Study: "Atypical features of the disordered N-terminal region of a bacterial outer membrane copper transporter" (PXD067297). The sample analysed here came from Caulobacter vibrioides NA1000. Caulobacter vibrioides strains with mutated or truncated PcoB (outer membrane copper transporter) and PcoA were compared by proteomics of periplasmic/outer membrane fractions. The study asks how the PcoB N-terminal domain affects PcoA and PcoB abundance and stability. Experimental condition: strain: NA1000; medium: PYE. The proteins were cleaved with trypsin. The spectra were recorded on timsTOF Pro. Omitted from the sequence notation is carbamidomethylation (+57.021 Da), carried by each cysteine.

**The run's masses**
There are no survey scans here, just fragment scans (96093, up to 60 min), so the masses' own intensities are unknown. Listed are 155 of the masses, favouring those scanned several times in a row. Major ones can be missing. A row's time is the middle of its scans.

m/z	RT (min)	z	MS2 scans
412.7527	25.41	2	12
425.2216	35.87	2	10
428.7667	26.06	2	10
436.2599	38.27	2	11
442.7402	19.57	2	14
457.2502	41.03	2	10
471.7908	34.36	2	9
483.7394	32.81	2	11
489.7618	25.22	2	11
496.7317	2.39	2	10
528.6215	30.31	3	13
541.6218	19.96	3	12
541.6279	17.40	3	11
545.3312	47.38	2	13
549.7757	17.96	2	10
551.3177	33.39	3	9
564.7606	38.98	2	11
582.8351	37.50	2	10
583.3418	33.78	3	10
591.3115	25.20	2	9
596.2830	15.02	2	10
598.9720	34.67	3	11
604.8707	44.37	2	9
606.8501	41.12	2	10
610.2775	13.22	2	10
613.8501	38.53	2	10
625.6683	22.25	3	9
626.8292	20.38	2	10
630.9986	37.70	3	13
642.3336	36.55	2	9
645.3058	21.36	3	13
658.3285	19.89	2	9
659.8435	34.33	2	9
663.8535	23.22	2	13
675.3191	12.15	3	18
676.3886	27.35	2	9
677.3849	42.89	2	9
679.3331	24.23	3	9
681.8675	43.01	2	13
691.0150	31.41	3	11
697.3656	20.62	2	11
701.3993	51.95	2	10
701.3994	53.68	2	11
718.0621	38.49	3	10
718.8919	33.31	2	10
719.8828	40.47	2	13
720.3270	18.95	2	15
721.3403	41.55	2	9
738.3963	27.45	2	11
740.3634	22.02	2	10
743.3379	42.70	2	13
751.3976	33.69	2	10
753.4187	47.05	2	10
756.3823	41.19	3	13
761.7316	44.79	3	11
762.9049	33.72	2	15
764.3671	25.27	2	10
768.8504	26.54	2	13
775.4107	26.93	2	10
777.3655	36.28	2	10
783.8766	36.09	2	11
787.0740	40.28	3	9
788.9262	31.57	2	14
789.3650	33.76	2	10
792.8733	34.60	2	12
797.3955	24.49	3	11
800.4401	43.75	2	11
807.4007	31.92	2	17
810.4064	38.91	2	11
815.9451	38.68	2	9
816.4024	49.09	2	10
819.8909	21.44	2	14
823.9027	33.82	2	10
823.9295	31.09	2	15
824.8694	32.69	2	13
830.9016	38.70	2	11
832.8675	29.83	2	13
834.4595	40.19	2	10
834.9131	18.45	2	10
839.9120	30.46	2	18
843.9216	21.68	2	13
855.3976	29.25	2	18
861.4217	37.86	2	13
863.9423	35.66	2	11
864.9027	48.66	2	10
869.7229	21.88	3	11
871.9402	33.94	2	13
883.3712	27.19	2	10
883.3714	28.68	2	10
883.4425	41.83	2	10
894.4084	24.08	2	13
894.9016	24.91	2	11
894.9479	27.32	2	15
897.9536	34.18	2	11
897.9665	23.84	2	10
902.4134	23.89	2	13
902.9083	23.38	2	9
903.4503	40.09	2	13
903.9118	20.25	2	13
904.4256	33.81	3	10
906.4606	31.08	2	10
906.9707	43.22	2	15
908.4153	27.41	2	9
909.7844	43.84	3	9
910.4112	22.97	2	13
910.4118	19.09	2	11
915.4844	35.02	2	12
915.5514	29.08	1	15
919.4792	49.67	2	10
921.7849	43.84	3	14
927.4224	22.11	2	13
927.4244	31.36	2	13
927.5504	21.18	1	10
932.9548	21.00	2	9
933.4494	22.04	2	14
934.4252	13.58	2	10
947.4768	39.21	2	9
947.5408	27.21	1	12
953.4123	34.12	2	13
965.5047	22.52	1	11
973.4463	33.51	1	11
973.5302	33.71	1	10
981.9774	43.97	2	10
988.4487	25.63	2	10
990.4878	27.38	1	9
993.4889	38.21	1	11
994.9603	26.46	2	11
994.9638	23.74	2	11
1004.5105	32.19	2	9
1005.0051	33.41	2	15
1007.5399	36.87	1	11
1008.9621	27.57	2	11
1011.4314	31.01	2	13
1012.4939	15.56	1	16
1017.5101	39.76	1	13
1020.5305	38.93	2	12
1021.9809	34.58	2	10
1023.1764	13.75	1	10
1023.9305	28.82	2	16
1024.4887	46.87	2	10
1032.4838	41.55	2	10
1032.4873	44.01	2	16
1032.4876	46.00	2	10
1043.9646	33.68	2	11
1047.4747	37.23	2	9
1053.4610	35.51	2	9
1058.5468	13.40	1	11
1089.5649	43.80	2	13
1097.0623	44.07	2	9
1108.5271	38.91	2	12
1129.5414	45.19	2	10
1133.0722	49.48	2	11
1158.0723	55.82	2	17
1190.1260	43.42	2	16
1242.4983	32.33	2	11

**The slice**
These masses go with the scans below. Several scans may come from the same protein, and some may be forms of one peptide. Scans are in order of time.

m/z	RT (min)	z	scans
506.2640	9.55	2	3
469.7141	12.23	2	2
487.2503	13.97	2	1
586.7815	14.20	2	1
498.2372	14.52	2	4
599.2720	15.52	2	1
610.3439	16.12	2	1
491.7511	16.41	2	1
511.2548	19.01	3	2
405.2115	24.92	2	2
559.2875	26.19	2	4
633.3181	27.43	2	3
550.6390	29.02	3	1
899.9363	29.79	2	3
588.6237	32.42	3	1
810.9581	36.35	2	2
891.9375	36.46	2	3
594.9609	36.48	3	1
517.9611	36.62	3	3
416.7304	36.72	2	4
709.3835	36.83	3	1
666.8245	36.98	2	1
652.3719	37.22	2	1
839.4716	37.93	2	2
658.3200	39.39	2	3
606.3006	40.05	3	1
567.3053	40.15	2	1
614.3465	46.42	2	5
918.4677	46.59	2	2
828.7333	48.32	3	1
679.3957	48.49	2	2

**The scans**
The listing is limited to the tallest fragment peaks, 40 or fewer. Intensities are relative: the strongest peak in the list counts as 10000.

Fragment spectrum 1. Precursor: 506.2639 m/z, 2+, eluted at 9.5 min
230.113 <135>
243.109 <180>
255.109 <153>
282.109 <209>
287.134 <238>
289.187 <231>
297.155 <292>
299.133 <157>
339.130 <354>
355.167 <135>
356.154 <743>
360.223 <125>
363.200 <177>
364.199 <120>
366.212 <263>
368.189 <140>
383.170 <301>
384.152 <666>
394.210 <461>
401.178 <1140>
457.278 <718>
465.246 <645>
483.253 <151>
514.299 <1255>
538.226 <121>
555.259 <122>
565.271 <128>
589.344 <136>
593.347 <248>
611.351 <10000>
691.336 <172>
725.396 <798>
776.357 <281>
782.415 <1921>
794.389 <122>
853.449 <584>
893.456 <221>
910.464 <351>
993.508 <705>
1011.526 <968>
Ions assigned:
mz,ion
289.19,y3 +AAK
360.22,y4 +A
457.28,y5 +P
514.30,y6 +G
611.35,y7 +P
725.40,y8 +N
363.20,y8++
782.42,y9 +G
853.45,y10 +A
910.46,y11 +G
230.11,b3 +TGA
287.13,b4 +G
401.18,b5 +N
555.26,b7 +PG
794.39,b10 +PAA
893.46,y11-NH3
383.17,b5-H2O
384.15,b5-NH3
538.23,b7-NH3
1011.53,prec
243.11,int(AGN)
297.16,int(GPAA)
394.21,int(PGPAA)
465.25,int(PGPAAA)
Likeliest peptide: TGAGNPGPAAAK - 99%
Protein: Acetolactate synthase (CCNA_00397, A0A0H3C5S6)

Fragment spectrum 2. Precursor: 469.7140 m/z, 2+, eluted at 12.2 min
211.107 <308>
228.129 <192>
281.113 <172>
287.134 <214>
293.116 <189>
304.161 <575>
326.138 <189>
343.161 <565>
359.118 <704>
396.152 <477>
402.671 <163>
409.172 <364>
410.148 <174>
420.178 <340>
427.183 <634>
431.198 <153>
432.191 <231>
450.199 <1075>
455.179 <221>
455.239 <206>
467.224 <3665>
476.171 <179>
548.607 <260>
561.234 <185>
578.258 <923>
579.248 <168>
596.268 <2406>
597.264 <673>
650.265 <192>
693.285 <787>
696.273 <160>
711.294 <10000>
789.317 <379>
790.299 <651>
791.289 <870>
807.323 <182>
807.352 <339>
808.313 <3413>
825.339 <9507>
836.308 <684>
Ions assigned:
mz,ion
304.16,y2 +ER
467.22,y3 +Y
596.27,y4 +E
711.29,y5 +D
825.34,y6 +N
343.16,b3 +LND
287.13,y2-NH3
450.20,y3-NH3
578.26,y4-H2O
693.29,y5-H2O
807.32,y6-H2O
808.31,y6-NH3
211.11,b2-NH3
326.14,b3-NH3
455.18,b4-NH3
359.12,int(NDE)
Likeliest peptide: LNDEYER - 99%
Protein: AMP nucleosidase (amn, A0A0H3C461)

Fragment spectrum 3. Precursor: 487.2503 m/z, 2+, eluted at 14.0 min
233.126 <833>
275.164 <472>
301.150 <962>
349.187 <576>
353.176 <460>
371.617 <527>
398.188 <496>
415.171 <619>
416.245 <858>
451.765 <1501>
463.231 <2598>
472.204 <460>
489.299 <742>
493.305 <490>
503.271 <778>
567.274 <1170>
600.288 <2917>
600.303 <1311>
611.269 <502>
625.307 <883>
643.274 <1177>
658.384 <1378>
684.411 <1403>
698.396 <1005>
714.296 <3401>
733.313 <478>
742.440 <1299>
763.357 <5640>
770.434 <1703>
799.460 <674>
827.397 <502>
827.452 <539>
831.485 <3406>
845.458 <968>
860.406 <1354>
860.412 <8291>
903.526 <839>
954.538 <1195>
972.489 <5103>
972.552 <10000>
Ions assigned:
mz,ion
349.19,y3 +MAK
463.23,y4 +N
600.29,y5 +H
763.36,y6 +Y
860.41,y7 +P
625.31,b5
827.40,b7 +MA
415.17,int(YHN)
714.30,int(PYHNMA)
Likeliest peptide: LPYHNMAK - 99%
Protein: Ceramide hydroxylase (cerH, A0A0H3C677)
Probably mixed in: AAFGRPVAGK, 2+, precursor 487.28. Ions: b5 503.27, y7 684.41, b9 827.45, y8 831.49

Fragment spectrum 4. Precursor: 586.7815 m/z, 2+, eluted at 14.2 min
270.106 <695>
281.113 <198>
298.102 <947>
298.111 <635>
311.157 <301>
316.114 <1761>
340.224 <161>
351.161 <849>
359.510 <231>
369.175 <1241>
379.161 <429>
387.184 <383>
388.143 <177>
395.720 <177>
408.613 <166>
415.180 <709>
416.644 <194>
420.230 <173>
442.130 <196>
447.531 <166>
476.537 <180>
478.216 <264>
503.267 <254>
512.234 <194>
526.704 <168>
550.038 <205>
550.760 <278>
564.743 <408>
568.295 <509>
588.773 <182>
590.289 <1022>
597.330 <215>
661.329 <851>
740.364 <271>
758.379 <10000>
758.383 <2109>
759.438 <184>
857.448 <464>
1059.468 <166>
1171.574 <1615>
Ions assigned:
mz,ion
590.29,y6
661.33,y7 +A
758.38,y8 +P
857.45,y9 +V
316.11,b3 +EGE
415.18,b4 +V
512.23,b5 +P
740.36,y8-H2O
298.10,b3-H2O
Likeliest peptide: EGEVPASAAADR - 90%
Protein: Putative GTPase CC_2483 (CC_2483, P37895)

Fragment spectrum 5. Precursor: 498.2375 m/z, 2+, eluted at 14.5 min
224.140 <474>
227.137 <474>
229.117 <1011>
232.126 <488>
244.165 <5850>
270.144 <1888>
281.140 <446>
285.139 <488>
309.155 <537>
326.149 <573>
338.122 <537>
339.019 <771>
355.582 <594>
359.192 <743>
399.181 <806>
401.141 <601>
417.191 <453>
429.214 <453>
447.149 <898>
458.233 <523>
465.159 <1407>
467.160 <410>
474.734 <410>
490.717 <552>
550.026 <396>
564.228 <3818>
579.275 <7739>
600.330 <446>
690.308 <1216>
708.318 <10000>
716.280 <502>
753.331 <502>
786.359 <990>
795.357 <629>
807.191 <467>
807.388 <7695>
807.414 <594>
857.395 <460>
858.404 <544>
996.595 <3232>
Ions assigned:
mz,ion
244.17,y2 +PK
359.19,y3 +D
579.28,y5 +GY
708.32,y6 +E
807.39,y7 +V
227.14,y2-NH3
690.31,y6-H2O
270.14,b3-H2O
229.12,int(VE)
465.16,int(EGYD)
Likeliest peptide: STVEGYDPK - 99%
Protein: NADH-quinone oxidoreductase subunit B (nuoB, B8GWV5)

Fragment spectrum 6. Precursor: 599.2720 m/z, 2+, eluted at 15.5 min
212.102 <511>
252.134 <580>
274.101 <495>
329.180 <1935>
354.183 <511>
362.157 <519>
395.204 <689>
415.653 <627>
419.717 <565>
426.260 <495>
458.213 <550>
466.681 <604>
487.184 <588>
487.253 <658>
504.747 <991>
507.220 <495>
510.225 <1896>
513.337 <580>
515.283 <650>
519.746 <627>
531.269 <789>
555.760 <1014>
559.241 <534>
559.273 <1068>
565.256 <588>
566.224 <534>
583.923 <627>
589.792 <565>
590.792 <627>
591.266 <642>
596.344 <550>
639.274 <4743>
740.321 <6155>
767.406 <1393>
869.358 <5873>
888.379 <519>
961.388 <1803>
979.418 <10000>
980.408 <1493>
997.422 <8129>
Ions assigned:
mz,ion
395.20,y3 +GYR
510.23,y4 +D
639.27,y5 +E
740.32,y6 +T
869.36,y7 +E
997.42,y8 +Q
555.76,y9++ +L
329.18,b3 +SLQ
559.27,b5 +ET
979.42,y8-H2O
Likeliest peptide: SLQETEDGYR - 99%
Protein: Uncharacterized protein (CCNA_03216, A0A0H3CB22)

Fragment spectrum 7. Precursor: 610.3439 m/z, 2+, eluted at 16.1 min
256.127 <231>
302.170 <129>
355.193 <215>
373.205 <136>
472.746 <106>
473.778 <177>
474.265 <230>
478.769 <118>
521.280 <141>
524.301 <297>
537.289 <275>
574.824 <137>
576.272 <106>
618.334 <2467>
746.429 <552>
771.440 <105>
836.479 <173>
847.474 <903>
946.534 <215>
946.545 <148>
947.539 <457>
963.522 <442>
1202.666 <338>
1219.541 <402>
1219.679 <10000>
Ions assigned:
mz,ion
521.28,y4
618.33,y5 +P
746.43,y6 +K
847.47,y7 +T
946.55,y8 +V
473.78,y8++
524.30,y9++ +T
574.82,y10++ +T
373.21,b4
256.13,b3-H2O
355.19,b4-H2O
1219.68,prec
302.17,int(TTV)
Likeliest peptide: ATTVTKPAQFR - 99%
Protein: AMP nucleosidase (amn, A0A0H3C461)

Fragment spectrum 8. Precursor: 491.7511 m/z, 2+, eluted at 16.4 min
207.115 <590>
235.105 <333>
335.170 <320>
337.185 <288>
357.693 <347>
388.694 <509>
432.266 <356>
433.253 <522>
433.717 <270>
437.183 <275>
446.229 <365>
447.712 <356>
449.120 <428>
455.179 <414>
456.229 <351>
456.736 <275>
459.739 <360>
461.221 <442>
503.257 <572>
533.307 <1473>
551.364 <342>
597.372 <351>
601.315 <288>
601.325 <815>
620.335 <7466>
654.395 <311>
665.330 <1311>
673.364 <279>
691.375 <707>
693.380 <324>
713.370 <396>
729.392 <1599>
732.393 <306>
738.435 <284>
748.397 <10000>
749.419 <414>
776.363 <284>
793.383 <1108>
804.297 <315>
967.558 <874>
Ions assigned:
mz,ion
533.31,y5
620.34,y6 +S
691.38,y7 +A
748.40,y8 +G
456.23,y9++ +Y
235.11,b2 +AY
673.36,y7-H2O
337.19,y7-H2O++
447.71,y9-NH3++
207.12,a2
Likeliest peptide: AYGASTLSGR - 99%
Protein: Acyltransferase (CCNA_03052, A0A0H3CDT5)

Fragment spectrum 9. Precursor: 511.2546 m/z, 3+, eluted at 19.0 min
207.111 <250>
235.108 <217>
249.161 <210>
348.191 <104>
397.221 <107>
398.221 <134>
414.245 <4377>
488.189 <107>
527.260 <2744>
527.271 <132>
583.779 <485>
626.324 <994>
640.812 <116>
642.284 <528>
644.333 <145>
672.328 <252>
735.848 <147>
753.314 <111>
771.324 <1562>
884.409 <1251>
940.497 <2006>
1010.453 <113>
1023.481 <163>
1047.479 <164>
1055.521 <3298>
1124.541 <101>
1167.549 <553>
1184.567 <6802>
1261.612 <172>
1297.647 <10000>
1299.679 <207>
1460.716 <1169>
Ions assigned:
mz,ion
414.25,y4
626.32,y6 +PD
940.50,y9 +GTR
1055.52,y10 +D
1184.57,y11 +E
1297.65,y12 +L
1460.72,y13 +Y
235.11,b2 +AY
348.19,b3 +L
397.22,y4-NH3
583.78,y11-H2O++
640.81,y12-NH3++
207.11,a2
Likeliest peptide: AYLEDGTRPDPAAR - 99%
Protein: AMP nucleosidase (amn, A0A0H3C461)

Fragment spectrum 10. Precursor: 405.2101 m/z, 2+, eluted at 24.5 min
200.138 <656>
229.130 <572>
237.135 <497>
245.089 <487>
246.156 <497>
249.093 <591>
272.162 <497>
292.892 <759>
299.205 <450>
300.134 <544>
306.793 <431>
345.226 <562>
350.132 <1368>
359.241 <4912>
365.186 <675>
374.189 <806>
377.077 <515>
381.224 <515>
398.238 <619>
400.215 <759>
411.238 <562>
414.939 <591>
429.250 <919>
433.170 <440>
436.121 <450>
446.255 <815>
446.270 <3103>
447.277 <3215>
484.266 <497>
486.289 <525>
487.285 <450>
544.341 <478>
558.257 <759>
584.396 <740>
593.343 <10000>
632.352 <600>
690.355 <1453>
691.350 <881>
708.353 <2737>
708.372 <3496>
Ions assigned:
mz,ion
246.16,y2 +AR
359.24,y3 +L
446.27,y4 +S
593.34,y5 +F
708.37,y6 +D
229.13,y2-NH3
429.25,y4-NH3
690.36,y6-H2O
691.35,y6-NH3
433.17,b4-H2O
272.16,int(SLA)
Likeliest peptide: TDFSLAR - 99%
Protein: AMP nucleosidase (amn, A0A0H3C461)

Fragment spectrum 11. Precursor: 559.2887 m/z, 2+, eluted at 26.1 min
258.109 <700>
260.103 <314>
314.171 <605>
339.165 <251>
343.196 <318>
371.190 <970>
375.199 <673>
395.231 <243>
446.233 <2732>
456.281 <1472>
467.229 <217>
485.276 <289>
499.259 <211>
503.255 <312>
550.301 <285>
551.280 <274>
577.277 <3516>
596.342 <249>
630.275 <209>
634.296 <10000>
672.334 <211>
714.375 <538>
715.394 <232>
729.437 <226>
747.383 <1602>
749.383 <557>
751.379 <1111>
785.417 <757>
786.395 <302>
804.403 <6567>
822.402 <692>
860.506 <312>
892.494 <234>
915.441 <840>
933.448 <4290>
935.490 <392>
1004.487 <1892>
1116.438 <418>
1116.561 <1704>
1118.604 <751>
Ions assigned:
mz,ion
375.20,y3 +AER
446.23,y4 +A
577.28,y5 +M
634.30,y6 +G
747.38,y7 +L
804.40,y8 +G
933.45,y9 +E
467.23,y9++
1004.49,y10 +A
314.17,b3 +LAE
371.19,b4 +G
672.33,b7 +LGM
786.40,y8-H2O
915.44,y9-H2O
343.20,a4
258.11,int(AEG)
Likeliest peptide: LAEGLGMAAER - 99%
Protein: Acetolactate synthase (CCNA_00397, A0A0H3C5S6)

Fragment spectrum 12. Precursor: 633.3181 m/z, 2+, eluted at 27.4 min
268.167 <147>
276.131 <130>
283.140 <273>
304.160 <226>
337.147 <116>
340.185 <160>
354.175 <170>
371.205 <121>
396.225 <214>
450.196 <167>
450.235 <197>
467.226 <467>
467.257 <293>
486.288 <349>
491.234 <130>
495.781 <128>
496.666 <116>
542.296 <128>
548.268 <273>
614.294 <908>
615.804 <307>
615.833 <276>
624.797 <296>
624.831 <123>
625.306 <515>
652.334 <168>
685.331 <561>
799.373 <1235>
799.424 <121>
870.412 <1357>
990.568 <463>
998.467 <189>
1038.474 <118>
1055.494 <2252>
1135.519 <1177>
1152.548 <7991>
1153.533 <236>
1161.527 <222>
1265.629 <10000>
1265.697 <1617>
Ions assigned:
mz,ion
304.16,y2 +ER
467.23,y3 +Y
614.29,y4 +F
685.33,y5 +A
799.37,y6 +N
870.41,y7 +A
998.47,y8 +Q
1055.49,y9 +G
1152.55,y10 +P
268.17,b3 +LPG
396.23,b4 +Q
467.26,b5 +A
652.33,b7 +NA
450.20,y3-NH3
1038.47,y9-NH3
1135.52,y10-NH3
450.24,b5-NH3
624.80,prec-NH3++
1265.63,prec
283.14,int(PGQ)
354.18,int(PGQA)
Likeliest peptide: LPGQANAFYER - 99%
Protein: AMP nucleosidase (amn, A0A0H3C461)

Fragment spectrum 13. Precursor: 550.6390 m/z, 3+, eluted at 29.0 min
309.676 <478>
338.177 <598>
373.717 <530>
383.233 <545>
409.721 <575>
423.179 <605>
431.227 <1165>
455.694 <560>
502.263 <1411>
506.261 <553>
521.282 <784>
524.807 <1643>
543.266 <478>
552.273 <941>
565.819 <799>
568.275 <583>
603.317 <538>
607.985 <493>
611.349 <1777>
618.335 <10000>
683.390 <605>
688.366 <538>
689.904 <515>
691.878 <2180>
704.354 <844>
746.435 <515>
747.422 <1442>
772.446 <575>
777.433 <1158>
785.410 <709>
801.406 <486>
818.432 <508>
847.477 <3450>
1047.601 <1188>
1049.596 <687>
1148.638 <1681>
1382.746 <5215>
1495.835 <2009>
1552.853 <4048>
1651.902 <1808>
Relative to scan 7, this peptide measures about 430.22 Da heavier. Recurring here: scan 7's y4, y5, y6 and y7.
Ions assigned:
mz,ion
521.28,y4
618.34,y5 +P
309.68,y5++
746.44,y6 +K
373.72,y6++
847.48,y7 +T
1047.60,y9 +TV
1148.64,y10 +T
1382.75,y12 +YA
691.88,y12++
1495.84,y13 +I
1552.85,y14 +G
431.23,b4
502.26,b5 +A
603.32,b6 +T
704.35,b7 +T
565.82,y10-H2O++
785.41,b8-H2O
Likeliest peptide: PGIYATTVTKPAQFR - 99%
Protein: AMP nucleosidase (amn, A0A0H3C461)

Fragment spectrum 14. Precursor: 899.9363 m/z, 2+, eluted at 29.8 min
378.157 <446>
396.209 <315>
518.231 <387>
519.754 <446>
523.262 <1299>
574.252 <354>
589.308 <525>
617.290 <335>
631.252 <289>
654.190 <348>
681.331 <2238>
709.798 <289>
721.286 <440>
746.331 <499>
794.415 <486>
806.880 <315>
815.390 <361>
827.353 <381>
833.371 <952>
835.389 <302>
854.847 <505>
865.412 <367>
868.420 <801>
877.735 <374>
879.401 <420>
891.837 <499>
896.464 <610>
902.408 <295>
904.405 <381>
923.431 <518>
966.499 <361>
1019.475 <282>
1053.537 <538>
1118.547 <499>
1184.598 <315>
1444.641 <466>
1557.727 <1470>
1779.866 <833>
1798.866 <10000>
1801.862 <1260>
Ions assigned:
mz,ion
523.26,y4
681.33,y6 +SA
794.42,y7 +I
966.50,y9 +AT
1053.54,y10 +S
1444.64,y13 +DM(+15.99)E
1557.73,y14 +I
617.29,b6
746.33,b7 +E
833.37,b8 +S
904.41,b9 +A
1118.55,b11 +TI
1798.87,prec
Likeliest peptide: AVAIDM(+15.99)ESATISAQGYR - 99%
Protein: AMP nucleosidase (amn, A0A0H3C461)

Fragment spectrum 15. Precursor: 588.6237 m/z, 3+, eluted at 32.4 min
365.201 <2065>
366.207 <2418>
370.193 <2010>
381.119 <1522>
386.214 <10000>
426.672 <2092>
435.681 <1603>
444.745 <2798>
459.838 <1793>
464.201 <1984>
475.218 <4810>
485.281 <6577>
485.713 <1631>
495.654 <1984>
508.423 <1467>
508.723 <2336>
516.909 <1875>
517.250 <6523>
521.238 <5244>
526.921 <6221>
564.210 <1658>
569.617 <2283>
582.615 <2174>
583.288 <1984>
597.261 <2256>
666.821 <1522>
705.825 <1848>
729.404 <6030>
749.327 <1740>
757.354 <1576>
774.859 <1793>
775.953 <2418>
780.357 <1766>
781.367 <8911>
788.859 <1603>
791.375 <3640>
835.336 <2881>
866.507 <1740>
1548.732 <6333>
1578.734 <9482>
Ions assigned: none made
Likeliest peptide: unknown

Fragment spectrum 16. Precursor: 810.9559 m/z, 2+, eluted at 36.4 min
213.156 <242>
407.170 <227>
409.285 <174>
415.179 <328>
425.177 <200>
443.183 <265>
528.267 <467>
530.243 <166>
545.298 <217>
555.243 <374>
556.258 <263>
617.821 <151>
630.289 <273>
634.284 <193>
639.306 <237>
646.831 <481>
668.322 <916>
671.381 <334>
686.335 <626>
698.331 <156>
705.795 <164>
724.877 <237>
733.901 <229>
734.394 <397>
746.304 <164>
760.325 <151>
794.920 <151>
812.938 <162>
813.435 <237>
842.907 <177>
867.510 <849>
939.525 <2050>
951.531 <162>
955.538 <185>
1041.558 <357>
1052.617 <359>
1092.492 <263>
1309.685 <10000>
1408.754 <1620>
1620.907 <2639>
Ions assigned:
mz,ion
671.38,y7
867.51,y9 +PV
1041.56,y11 +SS
1309.69,y14 +PGN
1408.75,y15 +V
213.16,b2 +VI
409.29,b4 +VP
646.83,y14-NH3++
1620.91,prec
Likeliest peptide: VIVPGNSSPVPALSAGR - 55% or another sequence or form - 45%
Protein: NADH-quinone oxidoreductase subunit B (nuoB, B8GWV5), if the peptide is right

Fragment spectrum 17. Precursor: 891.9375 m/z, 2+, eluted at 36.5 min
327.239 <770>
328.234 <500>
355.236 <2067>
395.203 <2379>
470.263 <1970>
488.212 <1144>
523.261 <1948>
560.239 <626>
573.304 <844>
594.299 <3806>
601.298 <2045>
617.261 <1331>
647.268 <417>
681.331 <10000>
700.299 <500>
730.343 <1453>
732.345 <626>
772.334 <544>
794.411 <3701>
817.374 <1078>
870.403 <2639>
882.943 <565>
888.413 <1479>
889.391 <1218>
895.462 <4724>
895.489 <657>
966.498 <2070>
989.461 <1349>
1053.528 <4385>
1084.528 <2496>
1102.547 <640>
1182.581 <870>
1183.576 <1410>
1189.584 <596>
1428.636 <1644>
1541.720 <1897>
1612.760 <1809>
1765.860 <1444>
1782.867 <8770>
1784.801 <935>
Compared with scan 14, this peptide measures about 16.00 Da lighter. Shared peaks include scan 14's y4, y6, y7, y9 and y10. Shifted by that mass: that scan's b6 to 601.30, b7 to 730.34, b8 to 817.37, b9 to 888.41, b11 to 1102.55.
Ions assigned:
mz,ion
395.20,y3 +GYR
523.26,y4 +Q
594.30,y5 +A
681.33,y6 +S
794.41,y7 +I
895.46,y8 +T
966.50,y9 +A
1053.53,y10 +S
1182.58,y11 +E
1428.64,y13 +DM
1541.72,y14 +I
1612.76,y15 +A
355.24,b4
470.26,b5 +D
601.30,b6 +M
730.34,b7 +E
817.37,b8 +S
888.41,b9 +A
989.46,b10 +T
1102.55,b11 +I
1189.58,b12 +S
870.40,b9-H2O
1084.53,b11-H2O
327.24,a4
573.30,a6
882.94,prec-H2O++
1782.87,prec
Likeliest peptide: AVAIDMESATISAQGYR - 99%
Protein: AMP nucleosidase (amn, A0A0H3C461)

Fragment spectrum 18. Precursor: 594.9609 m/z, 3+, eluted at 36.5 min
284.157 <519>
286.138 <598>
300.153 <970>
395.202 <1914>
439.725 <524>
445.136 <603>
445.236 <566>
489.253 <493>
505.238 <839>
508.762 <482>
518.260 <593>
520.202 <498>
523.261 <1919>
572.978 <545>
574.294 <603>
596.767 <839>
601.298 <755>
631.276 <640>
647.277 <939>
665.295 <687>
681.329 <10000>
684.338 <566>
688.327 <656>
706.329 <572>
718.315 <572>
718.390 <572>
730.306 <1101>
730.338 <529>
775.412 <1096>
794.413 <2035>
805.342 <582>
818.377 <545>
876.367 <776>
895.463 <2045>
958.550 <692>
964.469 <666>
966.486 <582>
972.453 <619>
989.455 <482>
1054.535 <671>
Same neutral mass as scan 17, in a different charge state and at about the same time. Recurring here: scan 17's b7, b10, y3, y4, y6, y7, y8 and y9.
Ions assigned:
mz,ion
395.20,y3 +GYR
523.26,y4 +Q
681.33,y6 +SA
794.41,y7 +I
895.46,y8 +T
966.49,y9 +A
601.30,b6
730.34,b7 +E
989.46,b10 +SAT
439.73,y8-NH3++
518.26,y10-H2O++
300.15,int(AID)
Likeliest peptide: AVAIDMESATISAQGYR - 99%
Protein: AMP nucleosidase (amn, A0A0H3C461)

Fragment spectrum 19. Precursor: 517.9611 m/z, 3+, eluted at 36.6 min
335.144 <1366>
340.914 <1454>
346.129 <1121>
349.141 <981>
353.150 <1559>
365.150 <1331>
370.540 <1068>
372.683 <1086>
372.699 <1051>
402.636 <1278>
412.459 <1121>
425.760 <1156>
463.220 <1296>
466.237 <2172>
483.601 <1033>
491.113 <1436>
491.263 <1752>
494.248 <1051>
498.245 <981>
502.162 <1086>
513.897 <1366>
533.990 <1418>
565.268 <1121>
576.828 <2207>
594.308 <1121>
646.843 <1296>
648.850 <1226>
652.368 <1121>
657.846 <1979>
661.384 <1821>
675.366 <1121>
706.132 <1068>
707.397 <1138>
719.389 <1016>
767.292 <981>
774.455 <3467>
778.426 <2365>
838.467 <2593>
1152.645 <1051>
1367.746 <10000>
Ions assigned:
mz,ion
491.26,y4
774.46,y7 +IGI
1152.65,y10 +HLQ
576.83,y10++
1367.75,y12 +SQ
778.43,b7
675.37,y12-H2O++
466.24,int(ISQH)
Likeliest peptide: AISQHLQIGILACK - 90%
Protein: AMP nucleosidase (amn, A0A0H3C461)

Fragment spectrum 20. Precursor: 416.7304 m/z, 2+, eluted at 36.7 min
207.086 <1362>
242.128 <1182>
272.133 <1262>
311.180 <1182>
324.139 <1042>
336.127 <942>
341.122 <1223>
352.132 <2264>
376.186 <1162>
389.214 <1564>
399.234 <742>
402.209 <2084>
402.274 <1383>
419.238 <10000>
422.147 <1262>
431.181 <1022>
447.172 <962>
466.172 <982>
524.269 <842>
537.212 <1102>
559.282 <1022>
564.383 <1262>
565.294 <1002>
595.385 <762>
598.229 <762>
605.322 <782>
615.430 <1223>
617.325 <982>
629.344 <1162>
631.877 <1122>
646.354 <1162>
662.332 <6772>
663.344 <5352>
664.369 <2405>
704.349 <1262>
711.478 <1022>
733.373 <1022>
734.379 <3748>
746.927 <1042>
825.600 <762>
Ions assigned:
mz,ion
419.24,y3 +PFR
605.32,y4 +W
662.33,y5 +G
733.37,y6 +A
402.21,y3-NH3
Likeliest peptide: VAGWPFR - 90%
Protein: Lipid-A-disaccharide synthase (lpxB, A0A0H3C7X4)

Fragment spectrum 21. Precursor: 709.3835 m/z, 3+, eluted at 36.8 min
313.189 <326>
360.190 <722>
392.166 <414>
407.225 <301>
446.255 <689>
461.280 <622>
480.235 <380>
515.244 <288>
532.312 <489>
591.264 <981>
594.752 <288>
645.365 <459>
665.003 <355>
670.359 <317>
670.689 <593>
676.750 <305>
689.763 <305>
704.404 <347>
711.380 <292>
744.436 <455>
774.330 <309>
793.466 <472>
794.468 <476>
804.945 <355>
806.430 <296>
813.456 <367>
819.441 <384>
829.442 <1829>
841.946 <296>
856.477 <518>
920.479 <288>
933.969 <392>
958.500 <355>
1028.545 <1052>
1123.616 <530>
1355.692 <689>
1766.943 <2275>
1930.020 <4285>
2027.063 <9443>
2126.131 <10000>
Ions assigned:
mz,ion
446.26,y4
793.47,y7 +PLH
461.28,y8++ +K
1123.62,y10 +SD
804.95,y14++
1766.94,y16 +GT
1930.02,y17 +Y
2027.06,y18 +P
360.19,b3 +VPY
744.44,b7
933.97,b17++
2126.13,prec
645.37,int(PYGTLL)
794.47,y7 isotope
Likeliest peptide: VPYGTLLCVSDKPLHGEIK - 99%
Protein: AMP nucleosidase (amn, A0A0H3C461)
Probably mixed in: M(+15.99)MIAQPLEVTDR, 2+, precursor 710.35. Ions: b3 392.17, b5 591.26, y7 829.44, y9 1028.55

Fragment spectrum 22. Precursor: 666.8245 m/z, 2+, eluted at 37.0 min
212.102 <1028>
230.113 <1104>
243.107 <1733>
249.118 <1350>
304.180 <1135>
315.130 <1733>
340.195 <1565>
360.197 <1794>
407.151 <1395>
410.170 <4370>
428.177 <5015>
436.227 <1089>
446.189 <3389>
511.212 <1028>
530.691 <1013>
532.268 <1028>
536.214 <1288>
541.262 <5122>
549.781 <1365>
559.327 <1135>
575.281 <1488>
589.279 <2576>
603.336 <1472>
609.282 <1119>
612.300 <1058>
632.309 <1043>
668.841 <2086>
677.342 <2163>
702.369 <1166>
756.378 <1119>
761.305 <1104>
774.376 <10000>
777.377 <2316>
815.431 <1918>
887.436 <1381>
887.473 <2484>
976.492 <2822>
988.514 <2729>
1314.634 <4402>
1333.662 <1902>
Ions assigned:
mz,ion
340.20,y3 +LAH
774.38,y7
887.47,y8 +I
988.51,y9 +T
446.19,b4
756.38,y7-H2O
549.78,y10-H2O++
428.18,b4-H2O
541.26,b5-H2O
Likeliest peptide: DTQTIGDYVLAH - 90%
Protein: AMP nucleosidase (amn, A0A0H3C461)

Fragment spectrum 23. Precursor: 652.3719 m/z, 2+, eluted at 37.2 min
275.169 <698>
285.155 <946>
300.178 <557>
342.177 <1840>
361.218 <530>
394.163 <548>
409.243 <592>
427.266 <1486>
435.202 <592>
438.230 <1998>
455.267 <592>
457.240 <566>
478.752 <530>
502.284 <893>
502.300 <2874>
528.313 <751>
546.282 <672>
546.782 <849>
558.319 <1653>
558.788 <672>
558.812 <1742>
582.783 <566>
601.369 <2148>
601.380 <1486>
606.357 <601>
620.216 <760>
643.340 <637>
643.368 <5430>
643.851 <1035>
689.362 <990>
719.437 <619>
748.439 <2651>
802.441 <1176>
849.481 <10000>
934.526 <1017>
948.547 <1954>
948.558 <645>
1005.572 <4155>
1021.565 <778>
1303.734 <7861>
Ions assigned:
mz,ion
275.17,y3 +GAK
502.30,y6 +GIG
601.37,y7 +V
748.44,y8 +F
849.48,y9 +T
948.55,y10 +V
1005.57,y11 +G
455.27,b5
802.44,b8 +TFV
558.32,y12-H2O++
558.81,y12-NH3++
438.23,b5-NH3
427.27,a5
643.37,prec-H2O++
643.85,prec-NH3++
1303.73,prec
285.16,int(QGV)
342.18,int(GQGV)
Likeliest peptide: LGQGVTFVGIGGAK - 99%
Protein: Lipid-A-disaccharide synthase (lpxB, A0A0H3C7X4)

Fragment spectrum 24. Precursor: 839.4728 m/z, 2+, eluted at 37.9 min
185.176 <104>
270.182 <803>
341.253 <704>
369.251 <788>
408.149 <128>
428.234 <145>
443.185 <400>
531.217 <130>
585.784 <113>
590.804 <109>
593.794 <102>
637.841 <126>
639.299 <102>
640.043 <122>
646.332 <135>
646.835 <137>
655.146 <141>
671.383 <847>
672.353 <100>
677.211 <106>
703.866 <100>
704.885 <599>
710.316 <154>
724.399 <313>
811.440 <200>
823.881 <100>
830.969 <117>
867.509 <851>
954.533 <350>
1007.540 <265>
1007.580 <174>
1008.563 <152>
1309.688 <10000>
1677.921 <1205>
Ions assigned:
mz,ion
671.38,y7
867.51,y9 +PV
954.53,y10 +S
1309.69,y14
704.89,y15++ +V
270.18,b3 +GVI
369.25,b4 +V
724.40,b8
811.44,b9 +S
1007.54,b11 +PV
646.33,y14-H2O++
646.84,y14-NH3++
341.25,a4
830.97,prec-NH3++
1677.92,prec
Likeliest peptide: GVIVPGNSSPVPALSAGR - 90%
Protein: NADH-quinone oxidoreductase subunit B (nuoB, B8GWV5)

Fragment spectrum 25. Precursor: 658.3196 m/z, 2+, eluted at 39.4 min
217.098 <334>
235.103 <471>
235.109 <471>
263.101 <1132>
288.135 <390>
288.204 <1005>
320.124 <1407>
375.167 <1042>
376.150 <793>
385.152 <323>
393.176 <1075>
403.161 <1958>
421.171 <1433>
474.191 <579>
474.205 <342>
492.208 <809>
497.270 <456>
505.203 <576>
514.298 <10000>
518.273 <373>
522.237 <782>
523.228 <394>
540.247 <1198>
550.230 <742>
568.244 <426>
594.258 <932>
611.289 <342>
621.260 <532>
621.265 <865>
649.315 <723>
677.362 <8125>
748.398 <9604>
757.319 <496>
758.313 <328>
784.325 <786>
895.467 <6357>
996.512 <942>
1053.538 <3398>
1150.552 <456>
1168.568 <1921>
Ions assigned:
mz,ion
288.20,y2 +LR
514.30,y4 +PE
677.36,y5 +Y
748.40,y6 +A
895.47,y7 +F
996.51,y8 +T
1053.54,y9 +G
1168.57,y10 +D
263.10,b2 +FD
320.12,b3 +G
421.17,b4 +T
568.24,b5 +F
497.27,y4-NH3
518.27,y9-H2O++
1150.55,y10-H2O
403.16,b4-H2O
550.23,b5-H2O
621.27,b6-H2O
784.33,b7-H2O
235.11,a2
393.18,a4
540.25,a5
649.32,prec-H2O++
Likeliest peptide: FDGTFAYPELR - 99%
Protein: AMP nucleosidase (amn, A0A0H3C461)

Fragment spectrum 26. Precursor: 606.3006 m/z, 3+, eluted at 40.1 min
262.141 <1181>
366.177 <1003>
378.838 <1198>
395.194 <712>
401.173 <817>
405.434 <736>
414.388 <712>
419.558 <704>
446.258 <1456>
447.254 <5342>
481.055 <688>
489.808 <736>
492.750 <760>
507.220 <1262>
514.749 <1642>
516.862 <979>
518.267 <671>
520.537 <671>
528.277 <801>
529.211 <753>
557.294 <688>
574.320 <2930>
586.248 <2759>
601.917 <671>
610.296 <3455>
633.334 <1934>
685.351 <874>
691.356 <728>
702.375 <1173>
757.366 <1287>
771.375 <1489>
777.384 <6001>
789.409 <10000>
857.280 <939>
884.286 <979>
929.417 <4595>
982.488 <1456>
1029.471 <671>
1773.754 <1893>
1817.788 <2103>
Ions assigned:
mz,ion
262.14,y2 +DK
446.26,y4 +LA
574.32,y5 +Q
702.38,y6 +Q
789.41,y7 +S
366.18,b3 +LHD
610.30,b5 +PF
757.37,b6 +F
929.42,b8 +DG
514.75,b9++ +V
557.29,y5-NH3
685.35,y6-NH3
507.22,int(DPFF)
Likeliest peptide: LHDPFFDGVSQQLADK - 99%
Protein: NADH-quinone oxidoreductase subunit B (nuoB, B8GWV5)

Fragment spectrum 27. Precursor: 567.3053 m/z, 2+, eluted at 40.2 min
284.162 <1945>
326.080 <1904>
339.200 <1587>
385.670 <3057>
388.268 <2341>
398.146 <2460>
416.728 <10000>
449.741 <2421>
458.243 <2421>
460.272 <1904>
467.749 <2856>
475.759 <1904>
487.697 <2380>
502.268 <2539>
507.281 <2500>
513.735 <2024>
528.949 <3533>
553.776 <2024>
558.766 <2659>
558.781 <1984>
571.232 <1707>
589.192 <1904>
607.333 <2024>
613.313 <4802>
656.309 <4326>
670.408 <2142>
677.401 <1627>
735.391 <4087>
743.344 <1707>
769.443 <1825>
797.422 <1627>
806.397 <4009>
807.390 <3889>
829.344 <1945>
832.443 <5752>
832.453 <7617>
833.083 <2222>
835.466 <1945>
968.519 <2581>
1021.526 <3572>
Ions assigned:
mz,ion
607.33,y4
735.39,y5 +Q
832.44,y6 +P
416.73,y6++
458.24,y7-H2O++
284.16,b3-H2O
Likeliest peptide: LSTPQFWVR - 99%
Protein: Acyltransferase (CCNA_03052, A0A0H3CDT5)

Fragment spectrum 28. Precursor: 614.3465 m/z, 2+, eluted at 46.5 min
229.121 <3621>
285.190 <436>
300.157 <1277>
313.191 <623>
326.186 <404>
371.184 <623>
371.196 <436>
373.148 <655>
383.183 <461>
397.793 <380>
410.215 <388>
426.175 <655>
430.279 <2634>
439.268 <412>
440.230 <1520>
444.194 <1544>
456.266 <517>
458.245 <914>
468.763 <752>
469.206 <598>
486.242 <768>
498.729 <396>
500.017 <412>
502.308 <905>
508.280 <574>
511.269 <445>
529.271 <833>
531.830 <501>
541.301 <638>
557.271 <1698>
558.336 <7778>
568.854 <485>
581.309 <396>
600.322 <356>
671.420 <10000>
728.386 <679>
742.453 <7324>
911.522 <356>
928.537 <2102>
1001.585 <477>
Ions assigned:
mz,ion
430.28,y4
558.34,y6 +GA
671.42,y7 +I
742.45,y8 +A
928.54,y9 +W
229.12,b2 +LD
300.16,b3 +A
486.24,b4 +W
557.27,b5 +A
911.52,y9-NH3
456.27,y9-NH3++
373.15,int(DAW)
Likeliest peptide: LDAWAIGAAIAR - 99%
Protein: Acetolactate synthase (CCNA_00397, A0A0H3C5S6)

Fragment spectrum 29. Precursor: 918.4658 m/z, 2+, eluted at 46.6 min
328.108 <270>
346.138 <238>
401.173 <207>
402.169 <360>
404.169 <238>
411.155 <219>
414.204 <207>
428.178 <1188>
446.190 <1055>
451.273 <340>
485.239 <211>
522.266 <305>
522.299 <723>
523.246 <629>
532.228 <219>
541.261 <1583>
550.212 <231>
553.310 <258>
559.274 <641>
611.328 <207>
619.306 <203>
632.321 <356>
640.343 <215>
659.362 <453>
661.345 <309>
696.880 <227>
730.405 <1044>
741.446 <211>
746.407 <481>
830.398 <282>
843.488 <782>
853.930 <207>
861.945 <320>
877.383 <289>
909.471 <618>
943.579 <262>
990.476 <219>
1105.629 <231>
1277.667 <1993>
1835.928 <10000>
Compared with scan 22, the neutral mass is about 503.28 Da heavier. Shared peaks include scan 22's b4. Moved by the same mass: scan 22's y3 to 843.49 (y7 here), y7 to 1277.67 (y11 here).
Ions assigned:
mz,ion
451.27,y3 +YLR
522.30,y4 +A
659.36,y5 +H
730.41,y6 +A
843.49,y7 +L
1105.63,y9 +YV
553.31,y9++
1277.67,y11 +GD
746.41,y13++ +TI
446.19,b4
559.27,b5 +I
428.18,b4-H2O
541.26,b5-H2O
909.47,prec-H2O++
1835.93,prec
Likeliest peptide: DTQTIGDYVLAHAYLR - 99%
Protein: AMP nucleosidase (amn, A0A0H3C461)

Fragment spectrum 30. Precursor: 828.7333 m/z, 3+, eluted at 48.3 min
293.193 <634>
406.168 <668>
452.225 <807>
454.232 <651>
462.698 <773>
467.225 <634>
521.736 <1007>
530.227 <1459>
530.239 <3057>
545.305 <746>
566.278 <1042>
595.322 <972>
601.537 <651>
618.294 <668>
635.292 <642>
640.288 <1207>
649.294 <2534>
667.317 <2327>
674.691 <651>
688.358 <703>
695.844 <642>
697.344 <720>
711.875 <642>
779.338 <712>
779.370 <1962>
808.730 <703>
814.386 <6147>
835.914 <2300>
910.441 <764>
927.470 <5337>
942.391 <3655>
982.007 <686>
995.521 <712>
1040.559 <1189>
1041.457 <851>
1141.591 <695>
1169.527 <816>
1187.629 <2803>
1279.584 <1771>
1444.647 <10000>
Ions assigned:
mz,ion
452.23,y3 +YNR
566.28,y4 +N
667.32,y5 +T
814.39,y6 +F
927.47,y7 +L
1040.56,y8 +I
1187.63,y9 +F
530.24,b5
942.39,b9
1041.46,b10 +V
1169.53,b11 +Q
649.29,b12++ +Q
1444.65,b13 +F
779.37,b14++ +I
835.91,b15++ +L
910.44,y7-NH3
462.70,b9-H2O++
1279.58,b12-H2O
640.29,b12-H2O++
Likeliest peptide: HYTGAPAEDVQQFILFTNYNR - 99%
Protein: AMP nucleosidase (amn, A0A0H3C461)

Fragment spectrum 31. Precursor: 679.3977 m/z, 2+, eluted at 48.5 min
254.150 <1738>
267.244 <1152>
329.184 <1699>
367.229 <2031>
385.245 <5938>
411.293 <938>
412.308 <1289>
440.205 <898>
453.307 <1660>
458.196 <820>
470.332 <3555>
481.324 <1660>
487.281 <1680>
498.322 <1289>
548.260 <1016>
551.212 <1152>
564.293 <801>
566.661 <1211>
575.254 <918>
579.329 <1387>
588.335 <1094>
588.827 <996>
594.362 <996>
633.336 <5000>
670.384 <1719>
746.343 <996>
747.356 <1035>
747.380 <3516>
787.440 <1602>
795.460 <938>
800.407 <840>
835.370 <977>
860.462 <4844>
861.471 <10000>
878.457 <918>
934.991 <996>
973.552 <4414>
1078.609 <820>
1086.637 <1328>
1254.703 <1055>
Ions assigned:
mz,ion
633.34,y5
747.38,y6 +N
860.46,y7 +I
973.55,y8 +I
487.28,y8++
1086.64,y9 +L
579.33,y10++ +A
385.25,b4
498.32,b5 +I
254.15,b3-H2O
367.23,b4-H2O
470.33,a5
670.38,prec-H2O++
Likeliest peptide: LSALIINPDFVR - 99%
Protein: Ceramide hydroxylase (cerH, A0A0H3C677)

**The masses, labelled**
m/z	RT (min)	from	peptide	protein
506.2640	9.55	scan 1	TGAGNPGPAAAK	Acetolactate synthase (A0A0H3C5S6)
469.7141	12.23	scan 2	LNDEYER	amn
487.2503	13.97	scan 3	LPYHNMAK	cerH
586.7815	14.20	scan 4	EGEVPASAAADR	CC_2483
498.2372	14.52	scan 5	STVEGYDPK	nuoB
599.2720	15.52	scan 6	SLQETEDGYR	Uncharacterized protein (A0A0H3CB22)
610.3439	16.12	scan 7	ATTVTKPAQFR	amn
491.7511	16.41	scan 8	AYGASTLSGR	Acyltransferase (A0A0H3CDT5)
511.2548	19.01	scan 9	AYLEDGTRPDPAAR	amn
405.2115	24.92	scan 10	TDFSLAR	amn
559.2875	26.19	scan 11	LAEGLGMAAER	Acetolactate synthase (A0A0H3C5S6)
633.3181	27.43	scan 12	LPGQANAFYER	amn
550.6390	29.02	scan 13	PGIYATTVTKPAQFR	amn
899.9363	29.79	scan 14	AVAIDM(+15.99)ESATISAQGYR	amn
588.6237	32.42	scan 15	not assigned	-
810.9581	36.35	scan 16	VIVPGNSSPVPALSAGR (uncertain)	nuoB, if the peptide is right
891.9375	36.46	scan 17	AVAIDMESATISAQGYR	amn
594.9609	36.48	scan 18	AVAIDMESATISAQGYR	amn
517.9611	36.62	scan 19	AISQHLQIGILACK	amn
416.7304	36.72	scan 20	VAGWPFR	lpxB
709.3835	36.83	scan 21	VPYGTLLCVSDKPLHGEIK	amn
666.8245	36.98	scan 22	DTQTIGDYVLAH	amn
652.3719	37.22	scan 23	LGQGVTFVGIGGAK	lpxB
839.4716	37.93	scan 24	GVIVPGNSSPVPALSAGR	nuoB
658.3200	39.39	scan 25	FDGTFAYPELR	amn
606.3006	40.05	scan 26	LHDPFFDGVSQQLADK	nuoB
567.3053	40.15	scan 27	LSTPQFWVR	Acyltransferase (A0A0H3CDT5)
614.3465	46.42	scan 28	LDAWAIGAAIAR	Acetolactate synthase (A0A0H3C5S6)
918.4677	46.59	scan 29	DTQTIGDYVLAHAYLR	amn
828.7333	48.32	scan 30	HYTGAPAEDVQQFILFTNYNR	amn
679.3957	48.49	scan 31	LSALIINPDFVR	cerH

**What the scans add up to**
- Scans 1, 11 and 28: 3 peptides of Acetolactate synthase (CCNA_00397, A0A0H3C5S6). These scans cover residues 335-346, 450-461 and 475-485 of its 512 residues.
- Scans 2, 7, 9, 10, 12, 13, 14, 17, 18, 19, 21, 22, 25, 29 and 30: 13 peptides of AMP nucleosidase (amn, A0A0H3C461). These scans cover residues 14-20, 31-55, 77-91, 179-185, 188-208, 311-326, 399-415 and 418-461 of its 484 residues.
- Scans 3 and 31: 2 peptides of Ceramide hydroxylase (cerH, A0A0H3C677). These scans cover residues 178-189 and 297-304 of its 351 residues.
- Scans 5, 24 and 26: 3 peptides of NADH-quinone oxidoreductase subunit B (nuoB, B8GWV5). These scans cover residues 9-51 of its 200 residues. Scan 16 may belong here too.
- Scans 8 and 27: 2 peptides of Acyltransferase (CCNA_03052, A0A0H3CDT5). These scans cover residues 90-108 of its 390 residues.
- Scans 20 and 23: 2 peptides of Lipid-A-disaccharide synthase (lpxB, A0A0H3C7X4). These scans cover residues 35-48 and 249-255 of its 398 residues.